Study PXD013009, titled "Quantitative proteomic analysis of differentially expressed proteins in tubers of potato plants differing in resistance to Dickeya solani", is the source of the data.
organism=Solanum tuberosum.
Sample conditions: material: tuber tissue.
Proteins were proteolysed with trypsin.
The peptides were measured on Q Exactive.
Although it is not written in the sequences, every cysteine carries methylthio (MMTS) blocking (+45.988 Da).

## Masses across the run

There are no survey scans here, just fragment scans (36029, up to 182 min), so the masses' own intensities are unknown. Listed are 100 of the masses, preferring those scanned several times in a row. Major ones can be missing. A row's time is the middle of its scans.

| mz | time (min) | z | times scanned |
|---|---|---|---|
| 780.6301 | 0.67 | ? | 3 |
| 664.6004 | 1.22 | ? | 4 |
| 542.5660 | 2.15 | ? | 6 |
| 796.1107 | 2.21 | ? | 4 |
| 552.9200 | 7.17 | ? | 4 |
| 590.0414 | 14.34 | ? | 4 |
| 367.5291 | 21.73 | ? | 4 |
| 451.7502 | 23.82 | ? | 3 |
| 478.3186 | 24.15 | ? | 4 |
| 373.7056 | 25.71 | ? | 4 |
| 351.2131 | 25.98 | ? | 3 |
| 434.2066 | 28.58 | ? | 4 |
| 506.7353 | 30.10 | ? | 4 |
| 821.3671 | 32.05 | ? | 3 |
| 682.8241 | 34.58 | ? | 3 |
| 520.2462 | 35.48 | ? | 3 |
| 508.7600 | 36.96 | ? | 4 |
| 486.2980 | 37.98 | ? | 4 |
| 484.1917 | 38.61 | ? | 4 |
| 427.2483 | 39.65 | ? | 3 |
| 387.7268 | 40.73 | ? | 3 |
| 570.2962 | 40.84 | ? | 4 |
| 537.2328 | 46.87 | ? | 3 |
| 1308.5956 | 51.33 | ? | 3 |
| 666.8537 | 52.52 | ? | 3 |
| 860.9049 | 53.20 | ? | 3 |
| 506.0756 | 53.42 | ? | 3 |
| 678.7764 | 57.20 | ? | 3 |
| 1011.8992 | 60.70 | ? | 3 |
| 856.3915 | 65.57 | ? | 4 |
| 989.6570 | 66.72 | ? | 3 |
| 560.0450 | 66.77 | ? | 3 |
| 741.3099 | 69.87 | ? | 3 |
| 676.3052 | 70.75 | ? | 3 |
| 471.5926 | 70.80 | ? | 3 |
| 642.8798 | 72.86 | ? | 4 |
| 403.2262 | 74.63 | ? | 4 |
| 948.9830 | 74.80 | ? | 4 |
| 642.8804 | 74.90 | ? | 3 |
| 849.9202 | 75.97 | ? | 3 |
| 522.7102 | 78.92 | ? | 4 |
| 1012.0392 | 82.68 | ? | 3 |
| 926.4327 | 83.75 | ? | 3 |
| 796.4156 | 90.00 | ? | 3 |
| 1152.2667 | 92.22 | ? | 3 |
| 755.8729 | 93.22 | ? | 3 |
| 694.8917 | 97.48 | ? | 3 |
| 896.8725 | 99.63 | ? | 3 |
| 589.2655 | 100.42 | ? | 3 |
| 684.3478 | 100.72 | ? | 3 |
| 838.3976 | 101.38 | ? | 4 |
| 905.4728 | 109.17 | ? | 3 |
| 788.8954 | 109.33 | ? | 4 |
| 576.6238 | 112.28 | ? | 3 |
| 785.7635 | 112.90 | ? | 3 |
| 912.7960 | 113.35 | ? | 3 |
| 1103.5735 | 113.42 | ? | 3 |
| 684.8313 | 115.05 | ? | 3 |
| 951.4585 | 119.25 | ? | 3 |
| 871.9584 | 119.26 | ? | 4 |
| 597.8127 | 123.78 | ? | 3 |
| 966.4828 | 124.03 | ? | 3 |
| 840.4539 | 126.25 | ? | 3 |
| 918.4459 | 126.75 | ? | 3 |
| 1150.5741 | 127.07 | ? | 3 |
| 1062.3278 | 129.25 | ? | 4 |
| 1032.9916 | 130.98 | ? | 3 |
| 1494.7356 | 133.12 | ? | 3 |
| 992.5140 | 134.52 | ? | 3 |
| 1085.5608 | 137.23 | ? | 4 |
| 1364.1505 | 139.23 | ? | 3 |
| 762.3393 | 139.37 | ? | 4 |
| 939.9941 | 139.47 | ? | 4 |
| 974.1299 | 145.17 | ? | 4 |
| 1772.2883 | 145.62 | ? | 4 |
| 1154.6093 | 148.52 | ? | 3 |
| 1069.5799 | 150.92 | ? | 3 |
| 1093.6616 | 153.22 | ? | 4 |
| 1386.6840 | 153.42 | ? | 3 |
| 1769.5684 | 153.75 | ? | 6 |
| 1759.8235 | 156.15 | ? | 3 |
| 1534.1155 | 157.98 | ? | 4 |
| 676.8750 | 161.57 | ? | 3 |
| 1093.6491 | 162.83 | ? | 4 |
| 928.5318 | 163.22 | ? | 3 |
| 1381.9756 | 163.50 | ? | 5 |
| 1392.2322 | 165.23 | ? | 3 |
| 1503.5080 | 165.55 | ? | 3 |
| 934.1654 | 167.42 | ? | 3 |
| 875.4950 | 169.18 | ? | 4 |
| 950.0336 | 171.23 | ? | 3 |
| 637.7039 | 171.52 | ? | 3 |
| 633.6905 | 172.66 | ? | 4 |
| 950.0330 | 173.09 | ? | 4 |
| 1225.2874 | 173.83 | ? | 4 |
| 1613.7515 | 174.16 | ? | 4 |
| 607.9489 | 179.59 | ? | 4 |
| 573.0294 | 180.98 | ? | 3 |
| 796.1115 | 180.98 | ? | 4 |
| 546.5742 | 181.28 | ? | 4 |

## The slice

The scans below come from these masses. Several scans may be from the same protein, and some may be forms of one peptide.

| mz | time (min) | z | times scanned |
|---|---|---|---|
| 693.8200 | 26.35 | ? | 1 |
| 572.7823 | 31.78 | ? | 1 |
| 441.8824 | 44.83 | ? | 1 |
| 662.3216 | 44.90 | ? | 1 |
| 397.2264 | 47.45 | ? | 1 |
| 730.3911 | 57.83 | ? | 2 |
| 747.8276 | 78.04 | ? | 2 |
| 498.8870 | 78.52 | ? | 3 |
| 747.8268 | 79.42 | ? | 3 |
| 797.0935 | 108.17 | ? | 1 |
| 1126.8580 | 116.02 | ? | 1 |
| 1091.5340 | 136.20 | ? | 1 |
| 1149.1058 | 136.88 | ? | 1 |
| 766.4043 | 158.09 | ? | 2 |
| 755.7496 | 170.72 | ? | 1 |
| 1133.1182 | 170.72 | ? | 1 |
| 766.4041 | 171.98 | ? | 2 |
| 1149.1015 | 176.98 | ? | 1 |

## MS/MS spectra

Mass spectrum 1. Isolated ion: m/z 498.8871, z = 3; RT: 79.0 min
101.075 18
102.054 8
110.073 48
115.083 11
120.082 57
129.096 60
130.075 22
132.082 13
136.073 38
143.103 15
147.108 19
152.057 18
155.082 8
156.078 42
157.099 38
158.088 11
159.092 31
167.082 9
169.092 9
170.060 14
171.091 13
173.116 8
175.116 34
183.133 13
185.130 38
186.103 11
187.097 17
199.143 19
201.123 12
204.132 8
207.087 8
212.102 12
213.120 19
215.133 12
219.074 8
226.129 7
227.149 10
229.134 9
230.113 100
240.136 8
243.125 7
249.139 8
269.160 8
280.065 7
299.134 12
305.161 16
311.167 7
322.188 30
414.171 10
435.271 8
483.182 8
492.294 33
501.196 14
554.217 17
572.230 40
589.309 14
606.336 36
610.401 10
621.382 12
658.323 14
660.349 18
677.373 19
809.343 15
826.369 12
Fragment assignments:
y2 322.188
y3 435.271
y4 492.294
y5 606.336
y6 677.373
y7 826.369
b3 299.134
b5 501.196
b6 572.230
y2-17 305.161
y5-17 589.309
y6-17 660.349
y7-17 809.343
b2-18 167.082
b5-18 483.182
b6-18 554.217
a2 157.099
immonium F 120.082
Best match: SPNSDAPCANGIFR
How sure: confident, 99%

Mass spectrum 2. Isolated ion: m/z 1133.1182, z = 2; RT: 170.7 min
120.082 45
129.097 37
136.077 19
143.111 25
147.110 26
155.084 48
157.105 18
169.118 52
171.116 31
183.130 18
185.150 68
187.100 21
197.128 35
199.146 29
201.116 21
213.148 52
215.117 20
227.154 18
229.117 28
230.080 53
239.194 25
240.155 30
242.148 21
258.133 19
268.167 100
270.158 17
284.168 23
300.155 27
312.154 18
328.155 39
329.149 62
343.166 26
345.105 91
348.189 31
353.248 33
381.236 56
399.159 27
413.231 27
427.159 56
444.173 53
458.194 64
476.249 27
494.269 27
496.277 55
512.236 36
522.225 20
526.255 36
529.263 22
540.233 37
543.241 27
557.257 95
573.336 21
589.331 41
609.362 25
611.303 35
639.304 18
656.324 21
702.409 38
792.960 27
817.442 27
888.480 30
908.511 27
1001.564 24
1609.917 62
Fragment assignments:
y1 147.110
y3 348.189
y4 476.249
y5 589.331
y6 702.409
y7 817.442
y8 888.480
y9 1001.564
y15 1609.917
b5 557.257
b6 656.324
b5-17 540.233
b6-17 639.304
a5 529.263
internal PVA 268.167
internal ALD 300.155
internal DVP 312.154
internal DND 345.105
internal DNDV 444.173
internal PVALD 496.277
internal PVALDI 609.362
Best match: VLDNDVPVALDILADILQNSK
How sure: confident, 99%

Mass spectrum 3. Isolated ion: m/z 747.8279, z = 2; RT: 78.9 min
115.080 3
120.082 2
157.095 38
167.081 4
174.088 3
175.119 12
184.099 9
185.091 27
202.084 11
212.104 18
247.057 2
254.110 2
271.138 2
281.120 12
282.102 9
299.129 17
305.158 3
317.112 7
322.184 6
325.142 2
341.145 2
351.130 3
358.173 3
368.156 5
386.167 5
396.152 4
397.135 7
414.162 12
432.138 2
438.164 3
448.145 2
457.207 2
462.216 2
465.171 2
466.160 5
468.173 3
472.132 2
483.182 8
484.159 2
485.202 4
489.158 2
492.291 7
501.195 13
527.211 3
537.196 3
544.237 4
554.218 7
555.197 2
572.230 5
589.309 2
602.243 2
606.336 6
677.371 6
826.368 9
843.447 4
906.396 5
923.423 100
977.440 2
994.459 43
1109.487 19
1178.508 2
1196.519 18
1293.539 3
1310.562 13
The same neutral mass as scan 1, at another charge and at about the same time. Shared peaks include that scan's b5, b6, y2, y4, y5, y6 and y7.
Fragment assignments:
y1 175.119
y2 322.184
y4 492.291
y5 606.336
y6 677.371
y7 826.368
y8 923.423
y8^2 462.216
y9 994.459
y10 1109.487
y11 1196.519
y12 1310.562
b2 185.091
b4 386.167
b5 501.195
b6 572.230
y2-17 305.158
y5-17 589.309
y8-17 906.396
y9-17 977.440
y11-18 1178.508
y12-17 1293.539
b2-18 167.081
b4-18 368.156
b5-18 483.182
b6-18 554.218
a2 157.095
a3 271.138
a4 358.173
a6 544.237
internal PN 212.104
internal PC 247.057
internal NSD 317.112
internal PNSD 414.162
internal PCAN 432.138
internal PNSDA 485.202
internal PCANG 489.158
internal PCANGI 602.243
immonium F 120.082
Best match: SPNSDAPCANGIFR
How sure: confident, 99%

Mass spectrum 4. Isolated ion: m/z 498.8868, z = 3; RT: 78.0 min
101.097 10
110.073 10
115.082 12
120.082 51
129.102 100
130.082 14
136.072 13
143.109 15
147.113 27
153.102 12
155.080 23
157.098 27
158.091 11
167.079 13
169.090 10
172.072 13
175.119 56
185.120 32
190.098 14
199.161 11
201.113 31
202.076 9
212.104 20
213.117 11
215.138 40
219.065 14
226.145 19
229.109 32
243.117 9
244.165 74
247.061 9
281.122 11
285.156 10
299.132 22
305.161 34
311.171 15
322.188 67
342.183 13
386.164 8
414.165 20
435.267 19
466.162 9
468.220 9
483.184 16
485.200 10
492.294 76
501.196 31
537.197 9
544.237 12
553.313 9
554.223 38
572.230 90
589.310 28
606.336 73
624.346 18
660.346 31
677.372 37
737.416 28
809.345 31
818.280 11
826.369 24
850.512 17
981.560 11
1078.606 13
Same precursor as scan 1. Recurring here: scan 1's b5, b6, y2, y3, y4, y5, y6 and y7.
Fragment assignments:
y1 175.119
y2 322.188
y3 435.267
y4 492.294
y5 606.336
y6 677.372
y7 826.369
b3 299.132
b4 386.164
b5 501.196
b6 572.230
b8 818.280
y1-17 158.091
y2-17 305.161
y5-17 589.310
y6-17 660.346
y7-17 809.345
b2-18 167.079
b3-18 281.122
b5-18 483.184
b6-18 554.223
a2 157.098
a6 544.237
internal NG 172.072
internal PN 212.104
internal NGI 285.156
internal PNSD 414.165
internal PNSDA 485.200
immonium F 120.082
Best match: SPNSDAPCANGIFR
How sure: confident, 99%

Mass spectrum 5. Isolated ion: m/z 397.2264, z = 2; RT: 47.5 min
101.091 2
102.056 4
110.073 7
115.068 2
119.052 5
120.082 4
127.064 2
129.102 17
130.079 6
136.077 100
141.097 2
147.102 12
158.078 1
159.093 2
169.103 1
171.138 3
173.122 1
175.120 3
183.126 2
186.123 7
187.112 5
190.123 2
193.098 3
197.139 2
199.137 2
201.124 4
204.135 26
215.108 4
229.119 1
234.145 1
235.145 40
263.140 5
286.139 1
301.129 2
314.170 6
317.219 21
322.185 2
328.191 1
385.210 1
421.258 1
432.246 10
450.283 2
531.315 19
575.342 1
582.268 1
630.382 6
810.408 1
Fragment assignments:
y2 204.135
y3 317.219
y4 432.246
y5 531.315
y6 630.382
b2 263.140
y1-18 129.102
y2-18 186.123
a2 235.145
internal DI-28 201.124
internal DI 229.119
internal DIG 286.139
internal VVD 314.170
internal VDIG 385.210
immonium Y 136.077
Best match: YVVDIGK
How sure: confident, 98%

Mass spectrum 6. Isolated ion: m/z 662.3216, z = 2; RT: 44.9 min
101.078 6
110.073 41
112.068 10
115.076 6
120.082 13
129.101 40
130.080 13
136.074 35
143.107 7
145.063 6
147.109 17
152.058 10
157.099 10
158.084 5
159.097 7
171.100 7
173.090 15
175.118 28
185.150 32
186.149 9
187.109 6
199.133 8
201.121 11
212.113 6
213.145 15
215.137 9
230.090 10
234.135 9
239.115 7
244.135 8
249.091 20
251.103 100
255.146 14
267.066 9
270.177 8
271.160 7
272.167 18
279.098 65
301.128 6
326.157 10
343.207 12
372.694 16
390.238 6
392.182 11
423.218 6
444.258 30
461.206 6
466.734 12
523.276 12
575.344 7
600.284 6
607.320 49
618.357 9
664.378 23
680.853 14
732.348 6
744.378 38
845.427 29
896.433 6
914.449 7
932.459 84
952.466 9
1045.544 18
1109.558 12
Fragment assignments:
y1 175.118
y3 343.207
y4 444.258
y5 607.320
y6 744.378
y6^2 372.694
y7 845.427
y7^2 423.218
y8 932.459
y8^2 466.734
y9 1045.544
y9^2 523.276
b2 279.098
b3 392.182
y2-17 255.146
y8-18 914.449
b4-18 461.206
a2 251.103
internal IS 201.121
internal TH 239.115
internal HY 301.128
immonium H 110.073
immonium Y 136.074
Best match: DYISTHYTAPR
How sure: confident, 99%

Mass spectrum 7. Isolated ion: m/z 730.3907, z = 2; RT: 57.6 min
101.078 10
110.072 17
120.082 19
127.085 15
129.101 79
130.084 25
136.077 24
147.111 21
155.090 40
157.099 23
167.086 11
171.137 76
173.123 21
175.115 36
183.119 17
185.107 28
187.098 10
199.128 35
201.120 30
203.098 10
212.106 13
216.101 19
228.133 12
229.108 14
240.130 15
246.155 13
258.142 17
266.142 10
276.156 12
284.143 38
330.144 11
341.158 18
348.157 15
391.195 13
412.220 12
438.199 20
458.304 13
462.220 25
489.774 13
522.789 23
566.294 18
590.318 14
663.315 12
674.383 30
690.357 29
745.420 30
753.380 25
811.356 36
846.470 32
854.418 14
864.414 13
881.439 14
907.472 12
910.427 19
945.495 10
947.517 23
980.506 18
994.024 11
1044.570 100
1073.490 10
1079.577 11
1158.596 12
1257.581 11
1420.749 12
Fragment assignments:
y2 246.155
y4 458.304
y6 674.383
y7 745.420
y8 846.470
y9 947.517
y10 1044.570
y10^2 522.789
y11 1158.596
b2 201.120
Best match: LSTNPTTASELVAR
How sure: confident, 99%

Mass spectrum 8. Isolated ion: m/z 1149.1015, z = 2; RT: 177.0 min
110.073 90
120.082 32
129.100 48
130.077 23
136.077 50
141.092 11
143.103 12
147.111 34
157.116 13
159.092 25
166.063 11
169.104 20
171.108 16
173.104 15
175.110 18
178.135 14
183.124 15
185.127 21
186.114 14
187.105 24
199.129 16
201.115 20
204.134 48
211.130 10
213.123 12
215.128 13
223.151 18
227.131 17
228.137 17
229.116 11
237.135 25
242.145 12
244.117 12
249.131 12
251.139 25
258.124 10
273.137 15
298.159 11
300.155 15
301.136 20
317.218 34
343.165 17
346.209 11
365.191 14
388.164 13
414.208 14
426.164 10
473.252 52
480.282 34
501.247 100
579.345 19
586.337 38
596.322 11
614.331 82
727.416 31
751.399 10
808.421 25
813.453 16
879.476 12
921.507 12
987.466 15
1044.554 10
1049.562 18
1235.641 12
Fragment assignments:
y1 147.111
y2 204.134
y3 317.218
y4 480.282
y5 579.345
y7 751.399
y8 808.421
y9 921.507
y11 1049.562
y12 1235.641
b4 501.247
b5 614.331
b6 727.416
y2-17 187.105
b5-18 596.322
b9-18 1044.554
a4 473.252
a5 586.337
internal AL 185.127
internal SYH 388.164
immonium H 110.073
immonium F 120.082
immonium Y 136.077
immonium W 159.092
Best match: LSYHIISTFWGALGGDVYLGK
How sure: confident, 99%

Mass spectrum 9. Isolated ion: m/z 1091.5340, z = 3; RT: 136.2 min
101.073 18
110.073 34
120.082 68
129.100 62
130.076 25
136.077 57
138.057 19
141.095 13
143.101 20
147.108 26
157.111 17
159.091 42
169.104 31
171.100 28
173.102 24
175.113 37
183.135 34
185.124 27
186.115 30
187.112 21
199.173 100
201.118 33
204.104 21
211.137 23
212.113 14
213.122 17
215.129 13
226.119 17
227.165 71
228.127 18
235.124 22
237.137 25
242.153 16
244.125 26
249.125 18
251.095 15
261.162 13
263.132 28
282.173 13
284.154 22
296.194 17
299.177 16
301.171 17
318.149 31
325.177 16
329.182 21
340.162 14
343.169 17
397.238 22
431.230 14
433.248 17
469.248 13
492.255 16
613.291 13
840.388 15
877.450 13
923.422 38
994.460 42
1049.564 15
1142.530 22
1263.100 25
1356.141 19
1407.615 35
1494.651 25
Fragment assignments:
y8 923.422
y9 994.460
y13 1407.615
y14 1494.651
y16^2 840.388
y22^2 1142.530
y25^2 1263.100
y26^2 1356.141
b3-18 296.194
internal VYLG 433.248
immonium F 120.082
immonium Y 136.077
immonium W 159.091
Best match: IISTFWGALGGDVYLGKSPNSDAPCANGIFR
How sure: fairly confident, 90%

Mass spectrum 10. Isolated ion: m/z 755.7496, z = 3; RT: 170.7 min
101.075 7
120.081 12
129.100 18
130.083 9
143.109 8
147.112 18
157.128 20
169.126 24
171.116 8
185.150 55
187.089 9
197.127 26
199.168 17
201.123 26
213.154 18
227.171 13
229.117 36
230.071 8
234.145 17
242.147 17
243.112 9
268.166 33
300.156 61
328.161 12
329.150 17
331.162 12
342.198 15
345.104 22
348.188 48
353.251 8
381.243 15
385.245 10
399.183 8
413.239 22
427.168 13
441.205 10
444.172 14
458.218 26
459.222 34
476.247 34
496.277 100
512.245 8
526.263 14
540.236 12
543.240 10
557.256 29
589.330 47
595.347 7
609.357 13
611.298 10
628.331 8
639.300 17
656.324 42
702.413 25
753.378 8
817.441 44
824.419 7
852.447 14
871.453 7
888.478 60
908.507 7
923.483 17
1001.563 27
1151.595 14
Same neutral mass as scan 2, in a different charge state and at about the same time. The peaks in common include that scan's y1, y3, y4, y5, y6, y7, y8 and y9.
Fragment assignments:
y1 147.112
y2 234.145
y3 348.188
y4 476.247
y5 589.330
y6 702.413
y7 817.441
y8 888.478
y9 1001.563
b5 557.256
b6 656.324
b7 753.378
b8 852.447
b9 923.483
b11 1151.595
y3-17 331.162
y4-17 459.222
y8-17 871.453
b6-17 639.300
a6 628.331
internal PVA 268.166
internal ALD 300.156
internal DND 345.104
internal ALDI 413.239
internal DNDV 444.172
internal PVALD 496.277
internal PVALDI 609.357
Best match: VLDNDVPVALDILADILQNSK
How sure: confident, 99%

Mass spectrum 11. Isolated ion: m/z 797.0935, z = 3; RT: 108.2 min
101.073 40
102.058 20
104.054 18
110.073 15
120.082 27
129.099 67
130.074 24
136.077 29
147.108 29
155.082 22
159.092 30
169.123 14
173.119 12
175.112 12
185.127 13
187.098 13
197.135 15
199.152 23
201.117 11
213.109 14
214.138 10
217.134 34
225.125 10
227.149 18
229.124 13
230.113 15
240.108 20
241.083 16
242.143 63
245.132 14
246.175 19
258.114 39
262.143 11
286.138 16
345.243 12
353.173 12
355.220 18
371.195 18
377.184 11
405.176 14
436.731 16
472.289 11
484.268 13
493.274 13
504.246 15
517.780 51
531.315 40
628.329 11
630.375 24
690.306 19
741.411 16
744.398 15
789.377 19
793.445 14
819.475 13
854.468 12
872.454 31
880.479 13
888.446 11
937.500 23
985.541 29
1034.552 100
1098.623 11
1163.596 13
Fragment assignments:
y5 531.315
y7 793.445
y8 880.479
y9 937.500
y10 1034.552
y10^2 517.780
y11 1163.596
b2 245.132
b6 744.398
b7 872.454
b7^2 436.731
b8 985.541
b8^2 493.274
b9 1098.623
b3-18 355.220
a2 217.134
internal VGE 286.138
internal ELQ 371.195
internal PGSY 405.176
internal PGSYV 504.246
immonium M 104.054
immonium Y 136.077
Best match: MLKEELQLLQEPGSYVGEVVK
How sure: confident, 99%

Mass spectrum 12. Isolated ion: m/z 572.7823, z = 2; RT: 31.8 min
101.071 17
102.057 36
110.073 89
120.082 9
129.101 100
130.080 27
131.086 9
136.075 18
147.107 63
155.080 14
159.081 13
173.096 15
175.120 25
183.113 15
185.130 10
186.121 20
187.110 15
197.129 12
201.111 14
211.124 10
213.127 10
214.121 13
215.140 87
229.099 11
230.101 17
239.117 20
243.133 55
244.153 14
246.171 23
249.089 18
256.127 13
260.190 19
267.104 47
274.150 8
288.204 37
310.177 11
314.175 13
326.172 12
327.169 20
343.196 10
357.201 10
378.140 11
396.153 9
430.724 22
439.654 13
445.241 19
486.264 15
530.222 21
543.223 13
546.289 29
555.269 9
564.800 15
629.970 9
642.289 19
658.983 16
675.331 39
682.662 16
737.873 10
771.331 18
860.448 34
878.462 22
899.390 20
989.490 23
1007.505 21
Fragment assignments:
y7 878.462
y8 1007.505
b3 396.153
b4 543.223
b5 642.289
b6 771.331
b7 899.390
y1-18 129.101
y7-18 860.448
y8-18 989.490
b3-18 378.140
a2 239.117
immonium Q 101.071
immonium E 102.057
immonium H 110.073
immonium F 120.082
Best match: HEEFVEQVK
How sure: fairly confident, 90%

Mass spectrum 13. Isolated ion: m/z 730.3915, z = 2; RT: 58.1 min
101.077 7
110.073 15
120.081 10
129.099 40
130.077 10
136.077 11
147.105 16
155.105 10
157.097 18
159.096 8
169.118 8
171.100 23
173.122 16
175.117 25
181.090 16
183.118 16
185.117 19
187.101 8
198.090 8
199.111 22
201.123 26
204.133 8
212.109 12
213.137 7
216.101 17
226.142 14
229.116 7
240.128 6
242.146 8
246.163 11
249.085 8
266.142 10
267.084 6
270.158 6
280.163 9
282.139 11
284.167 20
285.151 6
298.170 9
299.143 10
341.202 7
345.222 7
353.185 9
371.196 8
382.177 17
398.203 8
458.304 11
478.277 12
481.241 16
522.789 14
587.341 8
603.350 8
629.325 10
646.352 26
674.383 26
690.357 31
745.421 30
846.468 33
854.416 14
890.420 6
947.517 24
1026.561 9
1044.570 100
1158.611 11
Same precursor as scan 7. Shared peaks include that scan's y4, y6, y7, y8, y9, y10, y10^2 and y11.
Fragment assignments:
y1 175.117
y3 345.222
y4 458.304
y6 674.383
y7 745.421
y8 846.468
y9 947.517
y10 1044.570
y10^2 522.789
y11 1158.611
b2 201.123
y10-18 1026.561
b4-18 398.203
Best match: LSTNPTTASELVAR
How sure: confident, 99%

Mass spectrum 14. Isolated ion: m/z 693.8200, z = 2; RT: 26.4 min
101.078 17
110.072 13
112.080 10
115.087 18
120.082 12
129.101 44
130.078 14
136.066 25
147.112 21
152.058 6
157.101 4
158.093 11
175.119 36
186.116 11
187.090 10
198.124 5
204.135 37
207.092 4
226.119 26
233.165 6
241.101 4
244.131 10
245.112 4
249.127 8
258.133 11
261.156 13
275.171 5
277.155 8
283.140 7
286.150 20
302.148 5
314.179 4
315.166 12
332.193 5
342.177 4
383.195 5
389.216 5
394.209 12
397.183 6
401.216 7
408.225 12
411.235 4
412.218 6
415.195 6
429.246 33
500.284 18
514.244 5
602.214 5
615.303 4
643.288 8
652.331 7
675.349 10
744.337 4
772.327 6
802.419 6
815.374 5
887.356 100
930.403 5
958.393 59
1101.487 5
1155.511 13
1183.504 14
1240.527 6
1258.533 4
Fragment assignments:
y1 147.112
y2 204.135
y3 332.193
y4 429.246
y5 500.284
y6 615.303
y10 1101.487
b2 286.150
b4 514.244
b5 643.288
b6 772.327
b7 887.356
b8 958.393
b10 1183.504
b11 1240.527
y1-18 129.101
y3-17 315.166
y4-18 411.235
y4-17 412.218
a6 744.337
a8 930.403
a10 1155.511
internal PQ-28 198.124
internal PQ 226.119
internal PQG 283.140
internal PMEED 602.214
Best match: (+42.01)-SRPMEEDAPQGK
How sure: confident, 99%

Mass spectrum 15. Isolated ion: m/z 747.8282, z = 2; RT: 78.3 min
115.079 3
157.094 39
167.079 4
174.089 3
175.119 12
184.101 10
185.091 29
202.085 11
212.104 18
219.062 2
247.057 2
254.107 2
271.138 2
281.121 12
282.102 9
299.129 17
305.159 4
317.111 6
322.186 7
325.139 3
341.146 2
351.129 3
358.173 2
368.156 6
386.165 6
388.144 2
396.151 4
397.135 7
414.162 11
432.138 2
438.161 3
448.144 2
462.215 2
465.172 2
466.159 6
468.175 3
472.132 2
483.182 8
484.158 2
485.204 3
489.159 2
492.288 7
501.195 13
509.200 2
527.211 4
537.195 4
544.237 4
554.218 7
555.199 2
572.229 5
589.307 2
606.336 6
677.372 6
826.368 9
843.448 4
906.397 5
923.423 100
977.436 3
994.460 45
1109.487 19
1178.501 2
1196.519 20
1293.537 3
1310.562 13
Same precursor as scan 3. Shared peaks include scan 3's y6, y7, y8, y8^2, y9, y10, y11 and y12.
Fragment assignments:
y1 175.119
y2 322.186
y4 492.288
y5 606.336
y6 677.372
y7 826.368
y8 923.423
y8^2 462.215
y9 994.460
y10 1109.487
y11 1196.519
y12 1310.562
b2 185.091
b4 386.165
b5 501.195
b6 572.229
y2-17 305.159
y5-17 589.307
y8-17 906.397
y9-17 977.436
y11-18 1178.501
y12-17 1293.537
b3-18 281.121
b4-18 368.156
b5-18 483.182
b6-18 554.218
b6-17 555.199
a3 271.138
a4 358.173
a6 544.237
internal PN 212.104
internal PC-28 219.062
internal PC 247.057
internal NSD 317.111
internal NSDA 388.144
internal PNSD 414.162
internal PCAN 432.138
internal PCANG 489.159
Best match: SPNSDAPCANGIFR
How sure: confident, 99%

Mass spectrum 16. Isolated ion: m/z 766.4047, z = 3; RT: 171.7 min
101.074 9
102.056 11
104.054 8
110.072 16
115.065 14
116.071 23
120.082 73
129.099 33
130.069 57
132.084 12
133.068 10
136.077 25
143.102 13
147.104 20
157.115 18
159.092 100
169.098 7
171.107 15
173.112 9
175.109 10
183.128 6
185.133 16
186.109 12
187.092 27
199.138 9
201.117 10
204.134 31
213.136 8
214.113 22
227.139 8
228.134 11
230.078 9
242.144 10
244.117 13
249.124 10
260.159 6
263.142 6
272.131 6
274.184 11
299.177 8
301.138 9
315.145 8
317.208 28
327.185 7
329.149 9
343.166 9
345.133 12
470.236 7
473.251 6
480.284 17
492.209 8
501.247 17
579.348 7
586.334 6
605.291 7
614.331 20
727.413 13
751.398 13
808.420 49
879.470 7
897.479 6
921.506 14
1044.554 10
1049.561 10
The same neutral mass as scan 8, in a different charge state, but 5 min earlier. Recurring here: that scan's b6, y2, y4, y5, y7, y8, y9 and y11.
Fragment assignments:
y2 204.134
y4 480.284
y5 579.348
y7 751.398
y8 808.420
y9 921.506
y11 1049.561
b4 501.247
b5 614.331
b6 727.413
b8-18 897.479
b9-18 1044.554
a4 473.251
a5 586.334
internal LGG 228.134
internal GGD 230.078
internal TF 249.124
internal WGA 315.145
immonium H 110.072
immonium F 120.082
immonium Y 136.077
immonium W 159.092
Best match: LSYHIISTFWGALGGDVYLGK
How sure: confident, 99%

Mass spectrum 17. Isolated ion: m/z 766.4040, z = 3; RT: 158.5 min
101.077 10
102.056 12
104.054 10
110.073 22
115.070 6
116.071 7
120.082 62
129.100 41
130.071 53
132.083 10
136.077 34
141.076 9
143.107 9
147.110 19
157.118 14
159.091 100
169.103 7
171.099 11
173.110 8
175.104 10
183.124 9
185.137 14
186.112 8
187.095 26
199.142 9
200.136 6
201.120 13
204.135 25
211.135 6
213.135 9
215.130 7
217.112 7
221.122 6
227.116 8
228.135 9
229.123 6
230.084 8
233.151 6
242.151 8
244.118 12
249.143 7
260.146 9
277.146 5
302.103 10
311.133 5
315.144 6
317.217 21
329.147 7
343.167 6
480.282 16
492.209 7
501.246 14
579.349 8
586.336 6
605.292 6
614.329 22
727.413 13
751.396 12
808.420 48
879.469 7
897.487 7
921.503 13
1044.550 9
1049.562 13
Same neutral mass as scan 8, at another charge, but 19 min earlier. Shared peaks include scan 8's y2, y3, y4, y5, y7, y8, y9 and y11.
Fragment assignments:
y2 204.135
y3 317.217
y4 480.282
y5 579.349
y7 751.396
y8 808.420
y9 921.503
y11 1049.562
b4 501.246
b5 614.329
b6 727.413
b8-18 897.487
b9-18 1044.550
a5 586.336
internal LGG 228.135
internal GAL 242.151
internal WGA 315.144
internal GGDV 329.147
immonium H 110.073
immonium F 120.082
immonium Y 136.077
immonium W 159.091
Best match: LSYHIISTFWGALGGDVYLGK
How sure: confident, 99%

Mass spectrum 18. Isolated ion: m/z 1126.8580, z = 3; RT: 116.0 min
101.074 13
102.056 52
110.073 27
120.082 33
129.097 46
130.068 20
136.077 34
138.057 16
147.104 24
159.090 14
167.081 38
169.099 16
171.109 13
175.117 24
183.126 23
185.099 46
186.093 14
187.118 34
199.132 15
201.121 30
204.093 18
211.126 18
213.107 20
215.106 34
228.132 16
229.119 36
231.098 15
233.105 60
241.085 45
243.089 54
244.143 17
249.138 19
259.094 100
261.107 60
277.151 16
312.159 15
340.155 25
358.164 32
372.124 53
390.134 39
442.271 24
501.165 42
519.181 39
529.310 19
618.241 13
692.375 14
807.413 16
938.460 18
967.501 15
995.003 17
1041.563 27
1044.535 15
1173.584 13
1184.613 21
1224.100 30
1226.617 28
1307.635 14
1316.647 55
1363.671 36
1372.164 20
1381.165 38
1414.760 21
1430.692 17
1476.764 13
Fragment assignments:
y1 175.117
y4 442.271
y5 529.310
y6 692.375
y8 967.501
y11 1226.617
y12 1363.671
y13 1476.764
y14^2 807.413
y16^2 938.460
y17^2 995.003
y18^2 1044.535
y20^2 1173.584
y21^2 1224.100
y23^2 1316.647
y24^2 1381.165
y25^2 1430.692
b3 390.134
b4 519.181
b5 618.241
y23-18^2 1307.635
y24-18^2 1372.164
b3-18 372.124
b4-18 501.165
a1 102.056
internal EV 229.119
internal TE 231.098
internal EE 259.094
internal EEV 358.164
immonium H 110.073
immonium F 120.082
immonium Y 136.077
Best match: EMEEVEGQTEEVIFDHLHSTAFQYSPLGR
How sure: confident, 98%

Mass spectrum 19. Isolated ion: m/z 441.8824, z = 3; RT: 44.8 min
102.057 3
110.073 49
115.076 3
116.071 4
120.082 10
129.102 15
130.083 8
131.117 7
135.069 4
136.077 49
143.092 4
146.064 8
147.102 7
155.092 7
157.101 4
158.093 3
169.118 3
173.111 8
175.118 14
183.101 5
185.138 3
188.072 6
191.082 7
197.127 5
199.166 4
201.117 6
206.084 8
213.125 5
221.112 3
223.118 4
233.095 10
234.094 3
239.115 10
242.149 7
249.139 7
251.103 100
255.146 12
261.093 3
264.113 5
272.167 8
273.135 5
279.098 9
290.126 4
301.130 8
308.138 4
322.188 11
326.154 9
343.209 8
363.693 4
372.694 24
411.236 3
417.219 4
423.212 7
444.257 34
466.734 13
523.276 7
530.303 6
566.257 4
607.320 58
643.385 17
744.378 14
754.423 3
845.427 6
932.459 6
The same neutral mass as scan 6, in a different charge state and at about the same time. The peaks in common include that scan's y4, y5, y6, y6^2, y7, y8, y8^2 and y9^2.
Fragment assignments:
y1 175.118
y3 343.209
y4 444.257
y5 607.320
y6 744.378
y6^2 372.694
y7 845.427
y8 932.459
y8^2 466.734
y9^2 523.276
b2 279.098
y1-17 158.093
y2-17 255.146
b10-18^2 566.257
a2 251.103
internal TH 239.115
internal HY-28 273.135
internal HY 301.130
immonium H 110.073
immonium Y 136.077
Best match: DYISTHYTAPR
How sure: confident, 99%

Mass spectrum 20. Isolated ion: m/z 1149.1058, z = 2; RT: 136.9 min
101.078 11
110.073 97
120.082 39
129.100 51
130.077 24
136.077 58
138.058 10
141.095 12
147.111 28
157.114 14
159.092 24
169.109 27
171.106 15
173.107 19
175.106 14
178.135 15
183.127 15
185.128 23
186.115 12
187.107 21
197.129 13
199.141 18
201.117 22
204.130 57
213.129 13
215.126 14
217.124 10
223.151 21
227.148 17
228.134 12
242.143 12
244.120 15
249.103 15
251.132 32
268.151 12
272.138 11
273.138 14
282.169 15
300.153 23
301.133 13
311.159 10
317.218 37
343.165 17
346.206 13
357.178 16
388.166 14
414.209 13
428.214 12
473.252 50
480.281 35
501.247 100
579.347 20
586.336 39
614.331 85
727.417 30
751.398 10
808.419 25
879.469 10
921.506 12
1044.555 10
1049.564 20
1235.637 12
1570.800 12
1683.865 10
The same neutral mass as scan 16, in a different charge state, but 35 min earlier. Shared peaks include scan 16's b5, b6, y4, y5, y7, y8, y9 and y11.
Fragment assignments:
y1 147.111
y3 317.218
y4 480.281
y5 579.347
y7 751.398
y8 808.419
y9 921.506
y11 1049.564
y12 1235.637
y15 1570.800
y16 1683.865
b4 501.247
b5 614.331
b6 727.417
y1-18 129.100
y2-17 187.107
b9-18 1044.555
a4 473.252
a5 586.336
internal AL 185.128
internal LGG 228.134
immonium H 110.073
immonium F 120.082
immonium Y 136.077
immonium W 159.092
Best match: LSYHIISTFWGALGGDVYLGK
How sure: confident, 99%

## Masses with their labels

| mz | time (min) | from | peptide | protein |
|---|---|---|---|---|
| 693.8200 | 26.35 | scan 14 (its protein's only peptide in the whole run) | (+42.01)-SRPMEEDAPQGK | Small nuclear ribonucleoprotein Sm D2 (A0ABQ7TW63) (rests on one peptide) |
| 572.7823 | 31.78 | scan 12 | HEEFVEQVK | Mitochondrial-processing peptidase subunit beta, mitochondrial (A0ABQ7VUY6) |
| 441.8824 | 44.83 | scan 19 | DYISTHYTAPR | Mitochondrial-processing peptidase subunit beta, mitochondrial (A0ABQ7VUY6) |
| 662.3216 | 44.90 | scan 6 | DYISTHYTAPR | Mitochondrial-processing peptidase subunit beta, mitochondrial (A0ABQ7VUY6) |
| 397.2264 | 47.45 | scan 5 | YVVDIGK | AAA+ ATPase domain-containing protein (A0ABQ7WVW4) |
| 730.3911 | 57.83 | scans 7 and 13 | LSTNPTTASELVAR | Mitochondrial-processing peptidase subunit beta, mitochondrial (A0ABQ7VUY6) |
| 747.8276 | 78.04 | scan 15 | SPNSDAPCANGIFR | Probable serine protease inhibitor 6 (Q41433) |
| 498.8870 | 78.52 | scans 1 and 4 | SPNSDAPCANGIFR | Probable serine protease inhibitor 6 (Q41433) |
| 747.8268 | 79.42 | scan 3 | SPNSDAPCANGIFR | Probable serine protease inhibitor 6 (Q41433) |
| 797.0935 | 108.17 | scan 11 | MLKEELQLLQEPGSYVGEVVK | AAA+ ATPase domain-containing protein (A0ABQ7WVW4) |
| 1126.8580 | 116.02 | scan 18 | EMEEVEGQTEEVIFDHLHSTAFQYSPLGR | Mitochondrial-processing peptidase subunit beta, mitochondrial (A0ABQ7VUY6) |
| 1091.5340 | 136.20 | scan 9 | IISTFWGALGGDVYLGKSPNSDAPCANGIFR | Probable serine protease inhibitor 6 (Q41433) |
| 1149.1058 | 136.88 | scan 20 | LSYHIISTFWGALGGDVYLGK | Probable serine protease inhibitor 6 (Q41433) |
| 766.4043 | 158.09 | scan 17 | LSYHIISTFWGALGGDVYLGK | Probable serine protease inhibitor 6 (Q41433) |
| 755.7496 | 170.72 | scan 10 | VLDNDVPVALDILADILQNSK | Mitochondrial-processing peptidase subunit beta, mitochondrial (A0ABQ7VUY6) |
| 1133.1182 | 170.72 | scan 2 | VLDNDVPVALDILADILQNSK | Mitochondrial-processing peptidase subunit beta, mitochondrial (A0ABQ7VUY6) |
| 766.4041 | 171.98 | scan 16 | LSYHIISTFWGALGGDVYLGK | Probable serine protease inhibitor 6 (Q41433) |
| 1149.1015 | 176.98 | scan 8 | LSYHIISTFWGALGGDVYLGK | Probable serine protease inhibitor 6 (Q41433) |

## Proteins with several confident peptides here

- Scans 1, 3, 4, 8, 9, 15, 16, 17 and 20: 3 peptides of Probable serine protease inhibitor 6 (Q41433). These scans cover residues 48-82 of its 221 residues.
- Scans 2, 6, 7, 10, 12, 13, 18 and 19: 5 peptides of Mitochondrial-processing peptidase subunit beta, mitochondrial (KY290_016235, A0ABQ7VUY6). These scans cover residues 183-203, 219-247, 266-276, 287-295 and 301-314 of its 529 residues.
- Scans 5 and 11: 2 peptides of AAA+ ATPase domain-containing protein (KY290_003707, A0ABQ7WVW4). These scans cover residues 68-88 and 105-111 of its 417 residues.